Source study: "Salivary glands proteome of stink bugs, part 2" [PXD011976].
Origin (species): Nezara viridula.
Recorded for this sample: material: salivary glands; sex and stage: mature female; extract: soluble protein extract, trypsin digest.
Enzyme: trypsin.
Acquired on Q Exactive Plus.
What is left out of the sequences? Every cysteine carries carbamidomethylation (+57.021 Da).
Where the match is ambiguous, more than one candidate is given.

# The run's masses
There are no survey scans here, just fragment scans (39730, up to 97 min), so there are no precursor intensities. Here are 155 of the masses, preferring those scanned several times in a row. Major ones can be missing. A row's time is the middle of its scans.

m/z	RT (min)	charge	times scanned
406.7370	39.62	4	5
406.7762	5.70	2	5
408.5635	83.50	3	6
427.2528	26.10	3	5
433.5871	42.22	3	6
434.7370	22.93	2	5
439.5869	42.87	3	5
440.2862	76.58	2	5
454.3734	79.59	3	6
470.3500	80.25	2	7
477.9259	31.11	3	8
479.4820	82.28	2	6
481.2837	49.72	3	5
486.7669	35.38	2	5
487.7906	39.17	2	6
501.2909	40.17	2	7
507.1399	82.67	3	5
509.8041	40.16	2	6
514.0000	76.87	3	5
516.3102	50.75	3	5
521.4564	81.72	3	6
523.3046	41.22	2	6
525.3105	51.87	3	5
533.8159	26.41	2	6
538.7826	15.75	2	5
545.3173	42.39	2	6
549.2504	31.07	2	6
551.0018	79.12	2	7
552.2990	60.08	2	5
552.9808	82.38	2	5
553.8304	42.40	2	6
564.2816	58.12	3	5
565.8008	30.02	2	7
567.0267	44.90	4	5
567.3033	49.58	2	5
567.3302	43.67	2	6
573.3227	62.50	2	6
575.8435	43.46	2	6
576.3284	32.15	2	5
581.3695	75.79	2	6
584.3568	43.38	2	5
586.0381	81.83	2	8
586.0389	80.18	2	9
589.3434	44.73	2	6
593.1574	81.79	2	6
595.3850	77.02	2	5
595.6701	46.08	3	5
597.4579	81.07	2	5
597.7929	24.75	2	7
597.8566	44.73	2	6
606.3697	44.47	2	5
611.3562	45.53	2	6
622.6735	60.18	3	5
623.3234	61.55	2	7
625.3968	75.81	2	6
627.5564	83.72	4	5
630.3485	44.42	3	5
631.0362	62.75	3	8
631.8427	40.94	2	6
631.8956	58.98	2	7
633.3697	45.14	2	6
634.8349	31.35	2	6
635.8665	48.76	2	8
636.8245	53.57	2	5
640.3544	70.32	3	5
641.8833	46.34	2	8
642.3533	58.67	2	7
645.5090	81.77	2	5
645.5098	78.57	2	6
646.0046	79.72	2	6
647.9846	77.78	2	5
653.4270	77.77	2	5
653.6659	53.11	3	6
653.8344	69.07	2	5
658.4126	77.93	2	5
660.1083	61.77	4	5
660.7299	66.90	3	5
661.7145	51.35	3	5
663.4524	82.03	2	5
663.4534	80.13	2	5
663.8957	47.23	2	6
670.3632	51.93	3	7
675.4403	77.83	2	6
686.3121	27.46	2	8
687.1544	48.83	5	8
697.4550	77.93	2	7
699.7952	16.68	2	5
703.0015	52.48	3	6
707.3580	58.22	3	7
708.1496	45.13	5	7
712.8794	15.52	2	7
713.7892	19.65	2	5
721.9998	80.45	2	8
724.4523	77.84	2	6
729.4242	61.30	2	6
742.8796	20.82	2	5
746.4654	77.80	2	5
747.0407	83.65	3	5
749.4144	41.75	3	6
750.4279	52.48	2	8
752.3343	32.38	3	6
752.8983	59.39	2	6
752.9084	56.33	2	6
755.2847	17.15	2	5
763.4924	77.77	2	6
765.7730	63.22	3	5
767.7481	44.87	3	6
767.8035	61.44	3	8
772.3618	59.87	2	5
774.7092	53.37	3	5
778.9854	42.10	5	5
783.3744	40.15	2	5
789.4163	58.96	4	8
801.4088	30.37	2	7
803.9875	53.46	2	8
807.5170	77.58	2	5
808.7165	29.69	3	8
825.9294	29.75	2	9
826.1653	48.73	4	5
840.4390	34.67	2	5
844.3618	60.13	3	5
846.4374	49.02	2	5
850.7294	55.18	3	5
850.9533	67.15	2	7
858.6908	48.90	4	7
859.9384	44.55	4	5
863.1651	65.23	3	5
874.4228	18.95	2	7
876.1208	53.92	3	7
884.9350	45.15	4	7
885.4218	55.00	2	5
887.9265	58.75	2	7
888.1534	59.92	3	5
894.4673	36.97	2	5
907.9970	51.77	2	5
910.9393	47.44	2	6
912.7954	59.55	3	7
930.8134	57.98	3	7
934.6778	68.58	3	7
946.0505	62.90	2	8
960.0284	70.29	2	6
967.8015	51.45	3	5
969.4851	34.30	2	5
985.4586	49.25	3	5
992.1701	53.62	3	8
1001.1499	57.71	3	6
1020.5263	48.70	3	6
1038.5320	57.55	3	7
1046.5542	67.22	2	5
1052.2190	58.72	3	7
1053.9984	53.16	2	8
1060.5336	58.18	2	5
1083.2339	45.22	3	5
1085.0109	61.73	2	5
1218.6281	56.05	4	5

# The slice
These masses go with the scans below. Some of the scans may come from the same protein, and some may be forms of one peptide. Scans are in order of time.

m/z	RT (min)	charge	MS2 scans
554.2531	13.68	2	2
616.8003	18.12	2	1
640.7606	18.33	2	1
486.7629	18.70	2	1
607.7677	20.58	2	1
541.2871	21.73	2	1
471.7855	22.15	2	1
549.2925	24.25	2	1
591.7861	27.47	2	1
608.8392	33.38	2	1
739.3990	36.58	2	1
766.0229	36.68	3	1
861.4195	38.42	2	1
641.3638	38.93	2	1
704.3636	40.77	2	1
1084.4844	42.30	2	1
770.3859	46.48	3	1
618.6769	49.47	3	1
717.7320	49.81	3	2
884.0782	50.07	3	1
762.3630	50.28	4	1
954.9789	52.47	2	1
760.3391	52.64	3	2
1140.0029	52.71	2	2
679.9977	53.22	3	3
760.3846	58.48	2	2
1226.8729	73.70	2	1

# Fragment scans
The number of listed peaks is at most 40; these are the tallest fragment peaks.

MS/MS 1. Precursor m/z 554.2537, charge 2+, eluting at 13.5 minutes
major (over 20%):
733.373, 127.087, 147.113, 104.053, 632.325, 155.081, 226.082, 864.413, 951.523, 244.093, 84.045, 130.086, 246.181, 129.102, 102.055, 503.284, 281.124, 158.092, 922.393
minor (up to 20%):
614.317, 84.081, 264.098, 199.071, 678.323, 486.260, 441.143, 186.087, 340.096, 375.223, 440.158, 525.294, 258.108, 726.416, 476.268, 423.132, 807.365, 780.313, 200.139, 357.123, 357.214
Candidates:
#1 ENMTEQEVK 0.99
Ion assignments: 84.045 = immonium E-H2O | 84.081 = immonium K-NH3 | 102.055 = a1 | 104.053 = immonium M | 129.102 = y1-H2O | 130.086 = y1-NH3 | 147.113 = y1 | 226.082 = b2-H2O | 244.093 = b2 | 246.181 = y2 | 258.108 = int EQ | 357.123 = b3-H2O | 357.214 = y3-H2O | 375.223 = y3 | 486.260 = y4-NH3 | 503.284 = y4 | 614.317 = y5-H2O | 632.325 = y5 | 733.373 = y6 | 864.413 = y7

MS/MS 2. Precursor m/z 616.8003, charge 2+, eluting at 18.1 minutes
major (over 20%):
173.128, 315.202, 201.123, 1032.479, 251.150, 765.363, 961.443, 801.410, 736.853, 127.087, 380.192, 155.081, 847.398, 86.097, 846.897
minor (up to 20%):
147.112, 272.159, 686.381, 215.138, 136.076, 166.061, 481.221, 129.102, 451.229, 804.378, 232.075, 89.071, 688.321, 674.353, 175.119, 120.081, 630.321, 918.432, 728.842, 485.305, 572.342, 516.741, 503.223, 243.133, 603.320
Candidates:
#1 SLACDNSGLPAK 0.99
Ion assignments: 86.097 = immonium L/I | 129.102 = y1-H2O | 147.112 = y1 | 173.128 = a2 | 201.123 = b2 | 232.075 = int AC | 272.159 = b3 | 315.202 = y3 | 481.221 = y9^2+ | 485.305 = y5 | 516.741 = y10^2+ | 572.342 = y6 | 686.381 = y7 | 801.410 = y8 | 961.443 = y9 | 1032.479 = y10

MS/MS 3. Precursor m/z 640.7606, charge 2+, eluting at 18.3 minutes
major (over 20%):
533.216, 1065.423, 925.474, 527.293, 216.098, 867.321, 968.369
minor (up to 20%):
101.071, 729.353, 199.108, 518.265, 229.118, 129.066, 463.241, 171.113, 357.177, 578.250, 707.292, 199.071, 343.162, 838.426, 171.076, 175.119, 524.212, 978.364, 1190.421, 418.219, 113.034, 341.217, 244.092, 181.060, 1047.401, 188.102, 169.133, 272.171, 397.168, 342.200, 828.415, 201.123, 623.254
Candidates:
#1 TNPTCECGWR 0.99
Ion assignments: 171.113 = int PT-CO | 175.119 = y1 | 188.102 = a2 | 199.071 = b2-NH3 | 199.108 = int PT | 216.098 = b2 | 397.168 = b4-NH3 | 418.219 = y3 | 524.212 = y8-H2O^2+ | 533.216 = y8^2+ | 578.250 = y4 | 707.292 = y5 | 867.321 = y6 | 968.369 = y7 | 1065.423 = y8

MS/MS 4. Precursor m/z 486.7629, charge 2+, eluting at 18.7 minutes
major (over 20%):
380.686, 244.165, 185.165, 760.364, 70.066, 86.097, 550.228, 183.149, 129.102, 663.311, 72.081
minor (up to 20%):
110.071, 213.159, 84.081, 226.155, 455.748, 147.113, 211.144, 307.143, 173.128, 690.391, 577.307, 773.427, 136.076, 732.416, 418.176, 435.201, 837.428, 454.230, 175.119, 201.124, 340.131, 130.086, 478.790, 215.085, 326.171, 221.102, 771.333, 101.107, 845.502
Candidates:
#1 VIPIDQCK 0.99
Ion assignments: 70.066 = immonium P | 72.081 = immonium V | 84.081 = immonium K-NH3 | 86.097 = immonium L/I | 101.107 = immonium K | 129.102 = y1-H2O | 130.086 = y1-NH3 | 147.113 = y1 | 183.149 = int IP-CO | 185.165 = a2 | 211.144 = int IP | 213.159 = b2 | 307.143 = y2 | 326.171 = int PID | 380.686 = y6^2+ | 418.176 = y3-NH3 | 435.201 = y3 | 454.230 = int PIDQ | 550.228 = y4 | 663.311 = y5 | 760.364 = y6

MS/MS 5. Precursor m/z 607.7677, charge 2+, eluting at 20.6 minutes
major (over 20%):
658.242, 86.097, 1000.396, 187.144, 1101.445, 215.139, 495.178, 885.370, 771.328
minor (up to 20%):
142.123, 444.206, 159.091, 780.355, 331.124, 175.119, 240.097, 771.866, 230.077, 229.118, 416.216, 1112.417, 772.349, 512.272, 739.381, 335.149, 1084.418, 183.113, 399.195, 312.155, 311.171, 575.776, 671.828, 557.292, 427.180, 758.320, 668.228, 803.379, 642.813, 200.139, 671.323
Candidates:
#1 ITDNIYCCR 0.99
Ion assignments: 86.097 = immonium L/I | 175.119 = y1 | 187.144 = a2 | 215.139 = b2 | 230.077 = int DN | 312.155 = b3-H2O | 331.124 = int TDN | 335.149 = y2 | 416.216 = a4 | 427.180 = b4-NH3 | 444.206 = b4 | 495.178 = y3 | 557.292 = b5 | 658.242 = y4 | 771.328 = y5 | 885.370 = y6 | 1000.396 = y7 | 1084.418 = y8-NH3 | 1101.445 = y8

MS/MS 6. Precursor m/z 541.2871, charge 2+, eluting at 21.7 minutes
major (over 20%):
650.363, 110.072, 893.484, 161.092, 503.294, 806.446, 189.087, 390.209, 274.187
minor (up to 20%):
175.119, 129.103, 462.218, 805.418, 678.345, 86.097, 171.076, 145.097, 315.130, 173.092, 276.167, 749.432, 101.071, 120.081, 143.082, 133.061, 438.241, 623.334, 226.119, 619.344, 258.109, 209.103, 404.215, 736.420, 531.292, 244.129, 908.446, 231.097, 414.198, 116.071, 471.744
Candidates:
#1 TSSGVFITNR 0.99
Ion assignments: 86.097 = immonium L/I | 120.081 = immonium F | 161.092 = a2 | 171.076 = b2-H2O | 175.119 = y1 | 189.087 = b2 | 226.119 = int SGV-H2O | 244.129 = int SGV | 258.109 = b3-H2O | 315.130 = b4-H2O | 390.209 = y3 | 414.198 = b5-H2O | 438.241 = y8-H2O^2+ | 503.294 = y4 | 650.363 = y5 | 749.432 = y6 | 806.446 = y7 | 893.484 = y8

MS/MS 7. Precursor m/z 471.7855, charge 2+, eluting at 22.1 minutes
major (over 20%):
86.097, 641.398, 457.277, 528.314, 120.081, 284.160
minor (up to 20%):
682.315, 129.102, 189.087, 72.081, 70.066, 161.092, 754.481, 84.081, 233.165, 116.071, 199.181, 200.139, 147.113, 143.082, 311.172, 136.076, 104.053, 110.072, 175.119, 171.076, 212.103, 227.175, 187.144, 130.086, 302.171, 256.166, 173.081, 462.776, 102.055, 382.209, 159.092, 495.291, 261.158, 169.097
Candidates:
#1 STILAPNVK 0.99
Ion assignments: 70.066 = immonium P | 72.081 = immonium V | 84.081 = immonium K-NH3 | 86.097 = immonium L/I | 129.102 = y1-H2O | 130.086 = y1-NH3 | 147.113 = y1 | 161.092 = a2 | 169.097 = int AP | 171.076 = b2-H2O | 189.087 = b2 | 199.181 = int IL-CO | 212.103 = int PN | 227.175 = int IL | 284.160 = b3-H2O | 302.171 = b3 | 311.172 = int PNV | 382.209 = int APNV | 457.277 = y4 | 462.776 = precursor-H2O^2+ | 528.314 = y5 | 641.398 = y6 | 754.481 = y7

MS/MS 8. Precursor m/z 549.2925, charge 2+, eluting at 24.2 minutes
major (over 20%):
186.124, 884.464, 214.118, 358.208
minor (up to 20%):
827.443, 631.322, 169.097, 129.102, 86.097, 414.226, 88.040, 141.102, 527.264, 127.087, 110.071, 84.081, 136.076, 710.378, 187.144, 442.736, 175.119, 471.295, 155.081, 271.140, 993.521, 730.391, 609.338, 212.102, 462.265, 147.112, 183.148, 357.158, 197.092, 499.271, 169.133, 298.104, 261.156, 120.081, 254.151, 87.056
Candidates:
#1 NVGPVCLPNK 0.99
Ion assignments: 84.081 = immonium K-NH3 | 86.097 = immonium L/I | 87.056 = a1 | 127.087 = int GP-CO | 129.102 = y1-H2O | 147.112 = y1 | 155.081 = int GP | 186.124 = a2 | 197.092 = b2-NH3 | 212.102 = int PN | 214.118 = b2 | 254.151 = int VGP | 261.156 = y2 | 271.140 = b3 | 357.158 = int PVC | 358.208 = y3 | 414.226 = y7^2+ | 442.736 = y8^2+ | 471.295 = y4 | 631.322 = y5 | 730.391 = y6 | 827.443 = y7 | 884.464 = y8

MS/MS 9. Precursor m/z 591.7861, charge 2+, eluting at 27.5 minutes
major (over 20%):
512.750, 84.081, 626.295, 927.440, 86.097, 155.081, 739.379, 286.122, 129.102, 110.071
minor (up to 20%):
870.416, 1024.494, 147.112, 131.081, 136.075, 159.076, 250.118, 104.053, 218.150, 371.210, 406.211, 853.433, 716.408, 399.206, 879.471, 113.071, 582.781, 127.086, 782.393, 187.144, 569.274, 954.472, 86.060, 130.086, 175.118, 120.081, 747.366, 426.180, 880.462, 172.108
Candidates:
#1 GTPGMIGYGMAK 0.99
Ion assignments: 84.081 = immonium K-NH3 | 86.097 = immonium L/I | 104.053 = immonium M | 127.086 = int PG-CO | 129.102 = y1-H2O | 130.086 = y1-NH3 | 131.081 = a2 | 136.075 = immonium Y | 147.112 = y1 | 155.081 = int PG | 159.076 = b2 | 218.150 = y2 | 286.122 = int PGM | 399.206 = int PGMI | 406.211 = y4 | 426.180 = b5-H2O | 512.750 = y10^2+ | 569.274 = y5 | 582.781 = precursor-H2O^2+ | 626.295 = y6 | 739.379 = y7 | 870.416 = y8 | 927.440 = y9 | 1024.494 = y10

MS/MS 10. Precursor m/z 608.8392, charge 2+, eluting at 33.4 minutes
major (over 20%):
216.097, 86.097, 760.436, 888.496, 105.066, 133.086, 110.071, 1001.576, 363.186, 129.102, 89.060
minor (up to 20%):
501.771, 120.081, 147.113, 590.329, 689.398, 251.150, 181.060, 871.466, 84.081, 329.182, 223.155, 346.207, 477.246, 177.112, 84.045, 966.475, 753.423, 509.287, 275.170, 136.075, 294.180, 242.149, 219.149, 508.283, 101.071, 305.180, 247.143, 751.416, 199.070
Candidates:
#1 SQIQAVIMAAGK 0.99
Ion assignments: 84.045 = immonium Q-NH3 | 84.081 = immonium K-NH3 | 86.097 = immonium L/I | 101.071 = immonium Q | 129.102 = y1-H2O | 147.113 = y1 | 199.070 = b2-NH3 | 216.097 = b2 | 242.149 = int QI | 275.170 = y3 | 329.182 = b3 | 346.207 = y4 | 477.246 = y5 | 590.329 = y6 | 689.398 = y7 | 760.436 = y8 | 871.466 = b8 | 888.496 = y9 | 1001.576 = y10

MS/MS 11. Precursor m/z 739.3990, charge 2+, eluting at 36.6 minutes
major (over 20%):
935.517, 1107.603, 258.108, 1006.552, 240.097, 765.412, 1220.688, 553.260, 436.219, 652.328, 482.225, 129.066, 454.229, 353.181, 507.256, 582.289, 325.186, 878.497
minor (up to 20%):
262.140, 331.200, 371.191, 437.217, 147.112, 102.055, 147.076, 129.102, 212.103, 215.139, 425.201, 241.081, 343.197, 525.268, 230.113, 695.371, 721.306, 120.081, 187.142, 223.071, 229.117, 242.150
Candidates:
#1 EQLTAGIIVAGYDK 0.99
Ion assignments: 102.055 = a1 | 129.066 = int AG | 129.102 = y1-H2O | 147.112 = y1 | 187.142 = int LT-CO | 215.139 = int LT | 230.113 = a2 | 240.097 = b2-H2O | 241.081 = b2-NH3 | 242.150 = int QL | 258.108 = b2 | 262.140 = y2 | 343.197 = a3 | 353.181 = b3-H2O | 371.191 = b3 | 425.201 = y3 | 454.229 = b4-H2O | 482.225 = y4 | 525.268 = b5-H2O | 553.260 = y5 | 582.289 = b6-H2O | 652.328 = y6 | 695.371 = b7-H2O | 765.412 = y7 | 878.497 = y8 | 935.517 = y9 | 1006.552 = y10 | 1107.603 = y11 | 1220.688 = y12

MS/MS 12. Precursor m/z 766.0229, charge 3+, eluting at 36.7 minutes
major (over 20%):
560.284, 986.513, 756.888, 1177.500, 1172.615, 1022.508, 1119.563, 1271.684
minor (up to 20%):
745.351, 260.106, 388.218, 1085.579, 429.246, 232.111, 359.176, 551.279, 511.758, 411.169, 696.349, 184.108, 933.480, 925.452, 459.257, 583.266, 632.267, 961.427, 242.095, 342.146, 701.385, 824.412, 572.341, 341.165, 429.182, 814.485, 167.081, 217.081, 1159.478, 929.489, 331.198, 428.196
Candidates:
#1 KDWSDISETDPPTQLCTFR 0.99
Ion assignments: 217.081 = int SE | 511.758 = y8^2+ | 551.279 = y9-H2O^2+ | 560.284 = y9^2+ | 583.266 = y4 | 632.267 = b5 | 696.349 = y5 | 745.351 = b6 | 824.412 = y6 | 925.452 = y7 | 961.427 = b8 | 1022.508 = y8 | 1119.563 = y9 | 1177.500 = b10

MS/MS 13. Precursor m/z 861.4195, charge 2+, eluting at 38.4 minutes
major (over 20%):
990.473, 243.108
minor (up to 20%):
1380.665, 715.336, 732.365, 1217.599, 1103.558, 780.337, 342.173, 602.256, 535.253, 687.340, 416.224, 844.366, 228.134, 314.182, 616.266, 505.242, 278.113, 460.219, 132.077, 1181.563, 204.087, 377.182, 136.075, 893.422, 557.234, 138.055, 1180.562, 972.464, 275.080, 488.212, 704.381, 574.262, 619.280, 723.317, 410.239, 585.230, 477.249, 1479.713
Candidates:
#1 GGQVYNIPLGGMCVEK 0.99
Ion assignments: 136.075 = immonium Y | 228.134 = int QV | 243.108 = b3 | 278.113 = int YN | 314.182 = a4 | 342.173 = b4 | 377.182 = int VYN | 488.212 = b5-NH3 | 505.242 = b5 | 535.253 = y4 | 602.256 = b6-NH3 | 619.280 = b6 | 715.336 = b7-NH3 | 723.317 = y6 | 732.365 = b7 | 780.337 = y7 | 893.422 = y8 | 972.464 = y9-H2O | 990.473 = y9 | 1103.558 = y10 | 1217.599 = y11 | 1380.665 = y12

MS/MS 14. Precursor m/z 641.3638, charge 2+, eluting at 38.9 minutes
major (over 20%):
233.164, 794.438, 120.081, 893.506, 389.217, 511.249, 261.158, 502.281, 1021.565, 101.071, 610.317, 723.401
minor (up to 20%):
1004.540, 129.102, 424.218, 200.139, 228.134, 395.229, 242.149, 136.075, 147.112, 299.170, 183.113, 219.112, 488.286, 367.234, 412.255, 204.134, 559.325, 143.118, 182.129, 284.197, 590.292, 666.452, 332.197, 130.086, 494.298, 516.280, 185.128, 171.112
Candidates:
#1 FIQVALVSYGGK 0.99
Ion assignments: 101.071 = immonium Q | 120.081 = immonium F | 129.102 = y1-H2O | 130.086 = y1-NH3 | 136.075 = immonium Y | 143.118 = int VA-CO | 147.112 = y1 | 171.112 = int VA | 185.128 = int AL | 200.139 = int QV-CO | 204.134 = y2 | 228.134 = int QV | 233.164 = a2 | 242.149 = int IQ | 261.158 = b2 | 284.197 = int VAL | 299.170 = int QVA | 389.217 = b3 | 412.255 = int IQVA | 424.218 = y4 | 488.286 = b4 | 502.281 = y10-H2O^2+ | 511.249 = y5 | 559.325 = b5 | 610.317 = y6 | 723.401 = y7 | 794.438 = y8 | 893.506 = y9 | 1004.540 = b9-NH3 | 1021.565 = b9

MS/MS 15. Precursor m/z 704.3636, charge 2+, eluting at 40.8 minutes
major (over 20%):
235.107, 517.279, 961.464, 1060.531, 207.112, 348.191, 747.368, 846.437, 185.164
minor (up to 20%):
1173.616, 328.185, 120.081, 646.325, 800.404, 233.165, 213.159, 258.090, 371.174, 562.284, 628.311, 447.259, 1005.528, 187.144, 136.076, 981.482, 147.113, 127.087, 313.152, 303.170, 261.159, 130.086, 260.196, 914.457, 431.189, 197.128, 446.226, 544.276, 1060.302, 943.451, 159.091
Candidates:
#1 SFIVDVTEPCLK 0.99
Ion assignments: 120.081 = immonium F | 130.086 = y1-NH3 | 147.113 = y1 | 185.164 = int IV-CO | 207.112 = a2 | 213.159 = int IV | 233.165 = int FI-CO | 235.107 = b2 | 258.090 = int PC | 260.196 = y2 | 261.159 = int FI | 328.185 = int IVD | 348.191 = b3 | 371.174 = int PCL | 447.259 = b4 | 517.279 = y4 | 544.276 = b5-H2O | 562.284 = b5 | 628.311 = y5-H2O | 646.325 = y5 | 747.368 = y6 | 846.437 = y7 | 943.451 = y8-H2O | 961.464 = y8 | 1060.531 = y9 | 1173.616 = y10

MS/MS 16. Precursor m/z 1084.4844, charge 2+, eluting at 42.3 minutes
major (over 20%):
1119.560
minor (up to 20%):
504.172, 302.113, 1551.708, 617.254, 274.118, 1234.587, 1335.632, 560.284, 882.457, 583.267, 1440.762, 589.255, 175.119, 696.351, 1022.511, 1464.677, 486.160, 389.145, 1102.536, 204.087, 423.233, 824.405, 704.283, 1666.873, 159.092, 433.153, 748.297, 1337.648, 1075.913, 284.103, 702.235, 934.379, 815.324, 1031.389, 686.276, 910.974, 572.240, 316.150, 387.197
Against scan 12, this peptide measures about 128.09 Da lighter. Shared peaks include scan 12's y4, y5, y6, y8, y9 and y9^2+. Moved by the same mass: that scan's b5 to 504.172 (b4 here), b6 to 617.254 (b5 here).
Candidates:
#1 DWSDISETDPPTQLCTFR 0.99
Ion assignments: 159.092 = immonium W | 175.119 = y1 | 274.118 = a2 | 284.103 = b2-H2O | 302.113 = b2 | 316.150 = int SDI | 389.145 = b3 | 423.233 = y3 | 433.153 = int SETD | 486.160 = b4-H2O | 504.172 = b4 | 560.284 = y9^2+ | 583.267 = y4 | 617.254 = b5 | 686.276 = b6-H2O | 696.351 = y5 | 704.283 = b6 | 815.324 = b7-H2O | 824.405 = y6 | 934.379 = b8 | 1022.511 = y8 | 1031.389 = b9-H2O | 1102.536 = y9-NH3 | 1119.560 = y9 | 1234.587 = y10 | 1335.632 = y11 | 1464.677 = y12 | 1551.708 = y13

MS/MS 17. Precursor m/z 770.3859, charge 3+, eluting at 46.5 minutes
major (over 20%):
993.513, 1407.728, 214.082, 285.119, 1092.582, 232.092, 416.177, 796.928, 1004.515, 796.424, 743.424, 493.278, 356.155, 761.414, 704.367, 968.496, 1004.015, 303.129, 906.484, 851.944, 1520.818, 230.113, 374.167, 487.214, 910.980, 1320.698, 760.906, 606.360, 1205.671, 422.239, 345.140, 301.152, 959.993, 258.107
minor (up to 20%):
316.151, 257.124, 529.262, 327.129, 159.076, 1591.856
Candidates:
#1 SGSAADTQAISDIVSYHLAFQK 0.99
Ion assignments: 159.076 = int SA | 214.082 = b3-H2O | 230.113 = int TQ | 232.092 = b3 | 258.107 = int AAD | 285.119 = b4-H2O | 301.152 = int TQA | 303.129 = b4 | 316.151 = int ISD | 327.129 = int DTQ-H2O | 345.140 = int DTQ | 356.155 = b5-H2O | 374.167 = b5 | 416.177 = int ADTQ | 422.239 = y3 | 493.278 = y4 | 606.360 = y5 | 704.367 = y12^2+ | 743.424 = y6 | 760.906 = y13^2+ | 761.414 = y13^2+ M+1 | 796.424 = y14^2+ | 796.928 = y14^2+ M+1 | 851.944 = y15-NH3^2+ | 906.484 = y7 | 910.980 = y16^2+ | 959.993 = y17-NH3^2+ | 968.496 = y17^2+ | 993.513 = y8 | 1004.015 = y18^2+ | 1004.515 = y18^2+ M+1 | 1092.582 = y9 | 1205.671 = y10 | 1320.698 = y11 | 1407.728 = y12 | 1520.818 = y13 | 1591.856 = y14

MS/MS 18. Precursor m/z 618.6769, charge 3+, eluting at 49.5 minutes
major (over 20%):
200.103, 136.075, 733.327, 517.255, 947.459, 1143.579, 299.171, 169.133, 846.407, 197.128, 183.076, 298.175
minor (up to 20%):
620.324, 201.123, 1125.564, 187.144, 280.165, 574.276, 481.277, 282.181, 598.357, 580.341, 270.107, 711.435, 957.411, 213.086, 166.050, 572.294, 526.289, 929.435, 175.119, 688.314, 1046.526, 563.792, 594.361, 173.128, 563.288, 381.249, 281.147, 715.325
Candidates:
#1 AQVVSILPVTLDTPMNR 0.99
Ion assignments: 169.133 = int PV-CO | 173.128 = int SI-CO | 175.119 = y1 | 183.076 = b2-NH3 | 197.128 = int PV | 200.103 = b2 | 201.123 = int SI | 280.165 = int PVT-H2O | 298.175 = int PVT | 299.171 = b3 | 517.255 = y4 | 526.289 = int PVTLD | 563.288 = y10-H2O^2+ | 563.792 = y10-H2O^2+ M+1 | 572.294 = y10^2+ | 580.341 = b6-H2O | 598.357 = b6 | 620.324 = y11-NH3^2+ | 711.435 = b7 | 733.327 = y6 | 846.407 = y7 | 947.459 = y8 | 1046.526 = y9 | 1125.564 = y10-H2O | 1143.579 = y10

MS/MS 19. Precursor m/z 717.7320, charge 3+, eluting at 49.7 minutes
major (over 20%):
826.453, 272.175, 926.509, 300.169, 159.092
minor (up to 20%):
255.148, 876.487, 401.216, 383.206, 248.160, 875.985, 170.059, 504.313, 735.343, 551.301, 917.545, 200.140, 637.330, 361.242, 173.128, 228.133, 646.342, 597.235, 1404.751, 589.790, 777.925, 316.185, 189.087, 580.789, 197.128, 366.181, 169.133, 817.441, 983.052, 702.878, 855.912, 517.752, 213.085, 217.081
Candidates:
#1 WITVPGDRPPN(deam)GSLVSLITK 0.70
Ion assignments: 159.092 = immonium W | 169.133 = int VP-CO | 197.128 = int VP | 213.085 = int PN(deam) | 248.160 = y2 | 272.175 = a2 | 300.169 = b2 | 361.242 = y3 | 383.206 = b3-H2O | 401.216 = b3 | 777.925 = y15^2+ | 817.441 = y16-H2O^2+ | 826.453 = y16^2+ | 875.985 = y17^2+ | 876.487 = y17^2+ M+1 | 926.509 = y18^2+ | 983.052 = y19^2+

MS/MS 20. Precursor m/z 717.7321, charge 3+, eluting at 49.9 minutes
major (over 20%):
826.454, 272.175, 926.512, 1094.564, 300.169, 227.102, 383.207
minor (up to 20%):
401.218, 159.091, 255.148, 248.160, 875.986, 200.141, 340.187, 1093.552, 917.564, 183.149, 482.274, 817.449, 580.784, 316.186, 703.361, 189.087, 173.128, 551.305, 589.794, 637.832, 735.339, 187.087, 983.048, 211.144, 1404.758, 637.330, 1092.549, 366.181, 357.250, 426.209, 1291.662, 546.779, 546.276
Candidates:
#1 WITVPGDRPPN(deam)GSLVSLITK 0.80
Ion assignments: 159.091 = immonium W | 248.160 = y2 | 272.175 = a2 | 300.169 = b2 | 383.207 = b3-H2O | 401.218 = b3 | 426.209 = int PGDR | 482.274 = b4-H2O | 817.449 = y16-H2O^2+ | 826.454 = y16^2+ | 875.986 = y17^2+ | 917.564 = y9 | 926.512 = y18^2+ | 983.048 = y19^2+

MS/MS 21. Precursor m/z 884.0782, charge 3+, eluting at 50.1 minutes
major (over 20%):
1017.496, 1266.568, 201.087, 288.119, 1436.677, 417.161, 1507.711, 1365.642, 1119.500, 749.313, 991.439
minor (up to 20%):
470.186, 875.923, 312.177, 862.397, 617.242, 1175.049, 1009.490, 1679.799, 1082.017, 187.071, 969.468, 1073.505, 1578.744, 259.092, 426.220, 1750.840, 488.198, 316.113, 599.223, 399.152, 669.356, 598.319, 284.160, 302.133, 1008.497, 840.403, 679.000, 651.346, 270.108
Candidates:
#1 AETGEEPSVATAAAVFQELCYNHR 0.99
Ion assignments: 187.071 = int GE | 201.087 = b2 | 259.092 = int EE | 270.108 = int ETG-H2O | 284.160 = int PSV | 288.119 = int ETG | 302.133 = b3 | 312.177 = y2 | 316.113 = int GEE | 417.161 = int ETGE | 426.220 = y3 | 470.186 = b5-H2O | 488.198 = b5 | 617.242 = b6 | 749.313 = y5 | 840.403 = y14^2+ | 862.397 = y6 | 875.923 = y15^2+ | 991.439 = y7 | 1008.497 = y18-H2O^2+ | 1017.496 = y18^2+ | 1073.505 = y19-NH3^2+ | 1082.017 = y19^2+ | 1119.500 = y8 | 1175.049 = y21^2+ | 1266.568 = y9 | 1365.642 = y10 | 1436.677 = y11 | 1507.711 = y12 | 1578.744 = y13 | 1679.799 = y14 | 1750.840 = y15

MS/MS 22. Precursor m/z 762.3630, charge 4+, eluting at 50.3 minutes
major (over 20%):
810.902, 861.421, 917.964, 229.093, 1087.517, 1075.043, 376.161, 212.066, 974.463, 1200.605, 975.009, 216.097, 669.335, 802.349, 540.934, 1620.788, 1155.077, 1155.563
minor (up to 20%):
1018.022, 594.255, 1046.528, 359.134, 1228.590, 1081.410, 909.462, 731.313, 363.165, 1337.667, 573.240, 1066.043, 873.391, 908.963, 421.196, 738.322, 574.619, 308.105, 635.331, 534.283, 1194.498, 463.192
Candidates:
#1 NNFSQFCGGSIITPWHILTAAHCTEGK 0.99
Ion assignments: 212.066 = b2-NH3 | 216.097 = int SQ | 229.093 = b2 | 308.105 = int FC | 359.134 = b3-NH3 | 363.165 = int FSQ | 376.161 = b3 | 421.196 = int PWH | 463.192 = b4 | 534.283 = int PWHI | 540.934 = y14^3+ | 573.240 = b5-H2O | 574.619 = y15^3+ | 594.255 = y5 | 669.335 = y12^2+ | 731.313 = y6 | 738.322 = b6 | 802.349 = y7 | 810.902 = y14^2+ | 861.421 = y15^2+ | 873.391 = y8 | 908.963 = y16-H2O^2+ | 909.462 = y16-NH3^2+ | 917.964 = y16^2+ | 1018.022 = y18^2+ | 1046.528 = y19^2+ | 1066.043 = y20-H2O^2+ | 1075.043 = y20^2+ | 1081.410 = b10-H2O | 1087.517 = y10 | 1194.498 = b11-H2O | 1200.605 = y11 | 1228.590 = y22^2+ | 1337.667 = y12 | 1620.788 = y14

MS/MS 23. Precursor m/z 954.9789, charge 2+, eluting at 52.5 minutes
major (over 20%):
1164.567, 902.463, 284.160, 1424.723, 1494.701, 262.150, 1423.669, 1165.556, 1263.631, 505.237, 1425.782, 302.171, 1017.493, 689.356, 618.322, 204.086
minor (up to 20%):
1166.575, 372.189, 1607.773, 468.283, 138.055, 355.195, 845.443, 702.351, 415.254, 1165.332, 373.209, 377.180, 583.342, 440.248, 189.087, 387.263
Candidates:
#1 TSIIACVFDGGVALGADSR 0.99
Ion assignments: 189.087 = b2 | 262.150 = y2 | 284.160 = b3-H2O | 302.171 = b3 | 377.180 = y3 | 415.254 = b4 | 468.283 = b5-H2O | 505.237 = y5 | 618.322 = y6 | 689.356 = y7 | 845.443 = y9 | 902.463 = y10 | 1017.493 = y11 | 1164.567 = y12 | 1263.631 = y13 | 1423.669 = y14 | 1494.701 = y15 | 1607.773 = y16

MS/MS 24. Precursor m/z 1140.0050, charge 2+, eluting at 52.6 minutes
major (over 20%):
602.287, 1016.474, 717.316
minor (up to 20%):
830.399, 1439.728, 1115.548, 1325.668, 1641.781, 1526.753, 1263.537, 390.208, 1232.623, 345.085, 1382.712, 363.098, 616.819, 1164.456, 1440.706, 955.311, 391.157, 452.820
Candidates:
#1 DSCFQDSGGPLVWLDPDTNR 0.99
Ion assignments: 345.085 = b3-H2O | 363.098 = b3 | 390.208 = y3 | 391.157 = int FQD | 602.287 = y5 | 717.316 = y6 | 830.399 = y7 | 1016.474 = y8 | 1115.548 = y9 | 1164.456 = b11 | 1263.537 = b12 | 1325.668 = y11 | 1382.712 = y12 | 1439.728 = y13 | 1526.753 = y14 | 1641.781 = y15

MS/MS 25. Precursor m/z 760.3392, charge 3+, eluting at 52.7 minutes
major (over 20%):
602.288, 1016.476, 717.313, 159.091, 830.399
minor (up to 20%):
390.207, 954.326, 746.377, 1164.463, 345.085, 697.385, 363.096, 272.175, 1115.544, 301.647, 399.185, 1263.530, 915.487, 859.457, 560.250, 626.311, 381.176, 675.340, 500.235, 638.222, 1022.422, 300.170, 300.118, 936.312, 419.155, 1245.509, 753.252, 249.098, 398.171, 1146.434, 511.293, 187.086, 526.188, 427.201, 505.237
Same neutral mass as scan 24, in a different charge state and at about the same time. Shared peaks include scan 24's b11, b12, y3, y5, y6, y7, y8 and y9.
Candidates:
#1 DSCFQDSGGPLVWLDPDTNR 0.99
Ion assignments: 159.091 = immonium W | 272.175 = int WL-CO | 300.170 = int WL | 301.647 = y5^2+ | 345.085 = b3-H2O | 363.096 = b3 | 390.207 = y3 | 500.235 = y8-NH3^2+ | 505.237 = y4 | 602.288 = y5 | 638.222 = b5 | 717.313 = y6 | 753.252 = b6 | 830.399 = y7 | 936.312 = b9-H2O | 954.326 = b9 | 1016.476 = y8 | 1115.544 = y9 | 1164.463 = b11 | 1245.509 = b12-H2O | 1263.530 = b12

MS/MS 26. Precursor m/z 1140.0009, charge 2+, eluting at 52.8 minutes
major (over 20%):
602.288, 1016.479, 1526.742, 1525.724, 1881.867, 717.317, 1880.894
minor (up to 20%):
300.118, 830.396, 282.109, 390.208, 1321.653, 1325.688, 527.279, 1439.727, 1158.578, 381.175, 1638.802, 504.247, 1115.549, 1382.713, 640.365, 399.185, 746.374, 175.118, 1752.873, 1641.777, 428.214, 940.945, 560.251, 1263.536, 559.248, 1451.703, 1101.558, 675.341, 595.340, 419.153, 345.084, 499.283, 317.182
Same precursor as scan 24 and at about the same time. Recurring here: scan 24's y7, y8, y9, y11, y12, y13, y14 and y15.
Candidates:
#1 DSCFQDSGGPLVWLDPDTNR 0.99
Ion assignments: 175.118 = y1 | 345.084 = b3-H2O | 390.208 = y3 | 602.288 = y5 | 717.317 = y6 | 830.396 = y7 | 1016.479 = y8 | 1115.549 = y9 | 1263.536 = b12 | 1325.688 = y11 | 1382.713 = y12 | 1439.727 = y13 | 1526.742 = y14 | 1641.777 = y15

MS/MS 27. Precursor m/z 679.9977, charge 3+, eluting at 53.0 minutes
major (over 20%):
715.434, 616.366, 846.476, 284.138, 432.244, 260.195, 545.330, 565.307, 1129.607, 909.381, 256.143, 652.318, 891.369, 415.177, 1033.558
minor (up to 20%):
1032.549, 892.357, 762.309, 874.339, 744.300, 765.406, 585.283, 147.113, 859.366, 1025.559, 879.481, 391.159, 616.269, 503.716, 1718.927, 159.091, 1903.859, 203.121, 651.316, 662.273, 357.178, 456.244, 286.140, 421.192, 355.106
Candidates:
#1 ETCKNEFPWMVAIGDIK 0.99
Ion assignments: 147.113 = y1 | 159.091 = immonium W | 256.143 = int PW-CO | 260.195 = y2 | 284.138 = int PW | 286.140 = int IGD | 357.178 = int AIGD | 391.159 = int NEF | 415.177 = int PWM | 432.244 = y4 | 503.716 = b8^2+ | 545.330 = y5 | 565.307 = y10^2+ | 585.283 = int PWMVA | 616.366 = y6 | 662.273 = b10^2+ | 715.434 = y7 | 744.300 = b6-H2O | 762.309 = b6 | 846.476 = y8 | 891.369 = b7-H2O | 892.357 = b7-NH3 | 909.381 = b7 | 1032.549 = y9 | 1129.607 = y10

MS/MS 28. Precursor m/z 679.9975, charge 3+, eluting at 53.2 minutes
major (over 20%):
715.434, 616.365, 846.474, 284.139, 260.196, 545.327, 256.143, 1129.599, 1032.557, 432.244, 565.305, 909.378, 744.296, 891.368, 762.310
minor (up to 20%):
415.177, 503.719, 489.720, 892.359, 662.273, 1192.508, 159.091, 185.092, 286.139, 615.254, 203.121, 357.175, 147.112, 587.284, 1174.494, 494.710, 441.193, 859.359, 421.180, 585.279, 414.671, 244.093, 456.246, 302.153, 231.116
Same precursor as scan 27 and at about the same time. Recurring here: that scan's y4, y5, y6, y7, y8, y9, y10 and y10^2+.
Candidates:
#1 ETCKNEFPWMVAIGDIK 0.99
Ion assignments: 147.112 = y1 | 159.091 = immonium W | 203.121 = int MV-CO | 231.116 = int MV | 244.093 = int NE | 256.143 = int PW-CO | 260.196 = y2 | 284.139 = int PW | 286.139 = int IGD | 302.153 = int MVA | 357.175 = int AIGD | 415.177 = int PWM | 432.244 = y4 | 494.710 = b8-H2O^2+ | 503.719 = b8^2+ | 545.327 = y5 | 565.305 = y10^2+ | 615.254 = b5-H2O | 616.365 = y6 | 662.273 = b10^2+ | 715.434 = y7 | 744.296 = b6-H2O | 762.310 = b6 | 846.474 = y8 | 891.368 = b7-H2O | 892.359 = b7-NH3 | 909.378 = b7 | 1032.557 = y9 | 1129.599 = y10 | 1174.494 = b9-H2O | 1192.508 = b9

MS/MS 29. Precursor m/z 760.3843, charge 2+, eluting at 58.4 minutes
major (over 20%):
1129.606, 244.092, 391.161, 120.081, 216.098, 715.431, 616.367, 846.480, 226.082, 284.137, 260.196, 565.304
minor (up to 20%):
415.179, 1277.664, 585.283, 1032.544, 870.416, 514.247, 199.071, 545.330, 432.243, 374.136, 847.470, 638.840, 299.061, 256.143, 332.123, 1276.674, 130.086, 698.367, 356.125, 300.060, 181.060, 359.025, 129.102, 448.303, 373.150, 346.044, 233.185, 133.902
Against scan 28, this peptide measures about 518.22 Da lighter. Shared peaks include that scan's y4, y5, y6, y7, y8, y9, y10 and y10^2+. Moved by the same mass: that scan's b6 to 244.092 (b2 here), b7 to 391.161 (b3 here).
Candidates:
#1 NEFPWMVAIGDIK 0.99
Ion assignments: 120.081 = immonium F | 129.102 = y1-H2O | 130.086 = y1-NH3 | 216.098 = a2 | 226.082 = b2-H2O | 244.092 = b2 | 256.143 = int PW-CO | 260.196 = y2 | 284.137 = int PW | 373.150 = b3-H2O | 374.136 = b3-NH3 | 391.161 = b3 | 415.179 = int PWM | 432.243 = y4 | 514.247 = int PWMV | 545.330 = y5 | 565.304 = y10^2+ | 585.283 = int PWMVA | 616.367 = y6 | 638.840 = y11^2+ | 698.367 = int PWMVAI | 715.431 = y7 | 846.480 = y8 | 1032.544 = y9 | 1129.606 = y10 | 1276.674 = y11

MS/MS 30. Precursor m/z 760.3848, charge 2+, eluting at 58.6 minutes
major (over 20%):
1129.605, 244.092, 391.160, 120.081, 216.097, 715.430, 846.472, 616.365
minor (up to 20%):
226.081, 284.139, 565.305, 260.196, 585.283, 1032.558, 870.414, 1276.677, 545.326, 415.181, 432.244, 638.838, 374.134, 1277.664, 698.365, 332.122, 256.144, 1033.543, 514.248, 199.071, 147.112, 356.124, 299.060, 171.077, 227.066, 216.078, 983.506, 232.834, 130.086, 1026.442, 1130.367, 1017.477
Same precursor as scan 29 and at about the same time. The peaks in common include scan 29's y6, y7, y8, y9, y10, y10^2+, y11 and y11^2+.
Candidates:
#1 NEFPWMVAIGDIK 0.99
Ion assignments: 120.081 = immonium F | 130.086 = y1-NH3 | 147.112 = y1 | 216.097 = a2 | 226.081 = b2-H2O | 227.066 = b2-NH3 | 244.092 = b2 | 256.144 = int PW-CO | 260.196 = y2 | 284.139 = int PW | 374.134 = b3-NH3 | 391.160 = b3 | 415.181 = int PWM | 432.244 = y4 | 514.248 = int PWMV | 545.326 = y5 | 565.305 = y10^2+ | 585.283 = int PWMVA | 616.365 = y6 | 638.838 = y11^2+ | 698.365 = int PWMVAI | 715.430 = y7 | 846.472 = y8 | 1032.558 = y9 | 1129.605 = y10 | 1276.677 = y11

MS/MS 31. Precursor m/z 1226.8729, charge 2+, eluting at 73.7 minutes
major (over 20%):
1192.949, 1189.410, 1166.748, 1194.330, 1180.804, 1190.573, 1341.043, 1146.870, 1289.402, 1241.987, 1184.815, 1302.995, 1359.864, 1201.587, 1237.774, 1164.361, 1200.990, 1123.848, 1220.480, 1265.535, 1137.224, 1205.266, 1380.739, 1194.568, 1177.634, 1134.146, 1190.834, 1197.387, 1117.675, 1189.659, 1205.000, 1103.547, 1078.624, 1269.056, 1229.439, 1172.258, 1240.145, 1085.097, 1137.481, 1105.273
Candidates: not identified

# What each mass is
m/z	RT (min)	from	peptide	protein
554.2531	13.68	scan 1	ENMTEQEVK	proteasome endopeptidase complex (A0A9P0H4Q8)
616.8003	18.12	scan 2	SLACDNSGLPAK	Dihydropteridine reductase (A0A9P0HF41)
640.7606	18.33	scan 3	TNPTCECGWR	limulus clotting factor C (A0A9P0H5S6)
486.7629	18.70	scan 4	VIPIDQCK	limulus clotting factor C (A0A9P0H5S6)
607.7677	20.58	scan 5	ITDNIYCCR	proteasome endopeptidase complex (A0A9P0H4Q8)
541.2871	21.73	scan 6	TSSGVFITNR	proteasome endopeptidase complex (A0A9P0H4Q8)
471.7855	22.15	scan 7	STILAPNVK	Translation initiation factor eIF2B subunit gamma (A0A9P0HVF6)
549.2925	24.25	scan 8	NVGPVCLPNK	limulus clotting factor C (A0A9P0H5S6)
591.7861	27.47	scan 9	GTPGMIGYGMAK	Dihydropteridine reductase (A0A9P0HF41)
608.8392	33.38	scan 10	SQIQAVIMAAGK	Translation initiation factor eIF2B subunit gamma (A0A9P0HVF6)
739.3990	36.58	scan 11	EQLTAGIIVAGYDK	proteasome endopeptidase complex (A0A9P0H4Q8)
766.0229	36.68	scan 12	KDWSDISETDPPTQLCTFR	limulus clotting factor C (A0A9P0H5S6)
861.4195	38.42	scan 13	GGQVYNIPLGGMCVEK	proteasome endopeptidase complex (A0A9P0H4Q8)
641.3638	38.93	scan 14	FIQVALVSYGGK	limulus clotting factor C (A0A9P0H5S6)
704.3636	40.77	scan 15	SFIVDVTEPCLK	Dihydropteridine reductase (A0A9P0HF41)
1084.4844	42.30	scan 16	DWSDISETDPPTQLCTFR	limulus clotting factor C (A0A9P0H5S6)
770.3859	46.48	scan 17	SGSAADTQAISDIVSYHLAFQK	proteasome endopeptidase complex (A0A9P0H4Q8)
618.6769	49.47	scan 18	AQVVSILPVTLDTPMNR	Dihydropteridine reductase (A0A9P0HF41)
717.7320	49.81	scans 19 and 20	WITVPGDRPPN(deam)GSLVSLITK (uncertain)	Dihydropteridine reductase (A0A9P0HF41), if the peptide is right
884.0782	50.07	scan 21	AETGEEPSVATAAAVFQELCYNHR	proteasome endopeptidase complex (A0A9P0H4Q8)
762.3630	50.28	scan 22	NNFSQFCGGSIITPWHILTAAHCTEGK	limulus clotting factor C (A0A9P0H5S6)
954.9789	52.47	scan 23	TSIIACVFDGGVALGADSR	proteasome endopeptidase complex (A0A9P0H4Q8)
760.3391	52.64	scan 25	DSCFQDSGGPLVWLDPDTNR	limulus clotting factor C (A0A9P0H5S6)
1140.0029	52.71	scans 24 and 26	DSCFQDSGGPLVWLDPDTNR	limulus clotting factor C (A0A9P0H5S6)
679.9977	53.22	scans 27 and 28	ETCKNEFPWMVAIGDIK	limulus clotting factor C (A0A9P0H5S6)
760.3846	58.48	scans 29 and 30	NEFPWMVAIGDIK	limulus clotting factor C (A0A9P0H5S6)
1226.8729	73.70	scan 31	not assigned	-

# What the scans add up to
- Scans 1, 5, 6, 11, 13, 17, 21 and 23: 8 peptides of proteasome endopeptidase complex (NEZAVI_LOCUS5623, A0A9P0H4Q8). These scans cover residues 15-43, 51-119, 122-137 and 159-167 of its 214 residues.
- Scans 2, 9, 15 and 18: 4 peptides of Dihydropteridine reductase (NEZAVI_LOCUS9858, A0A9P0HF41). These scans cover residues 44-55, 136-147 and 156-184 of its 236 residues. Scans 19 and 20 may belong here too.
- Scans 3, 4, 8, 12, 14, 16, 22, 24, 25, 26, 27, 28, 29 and 30: 10 peptides of limulus clotting factor C (NEZAVI_LOCUS6137, A0A9P0H5S6). These scans cover residues 61-70, 80-123, 182-191, 225-251 and 255-286 of its 347 residues.
- Scans 7 and 10: 2 peptides of Translation initiation factor eIF2B subunit gamma (NEZAVI_LOCUS15689, A0A9P0HVF6). These scans cover residues 5-16 and 376-384 of its 456 residues.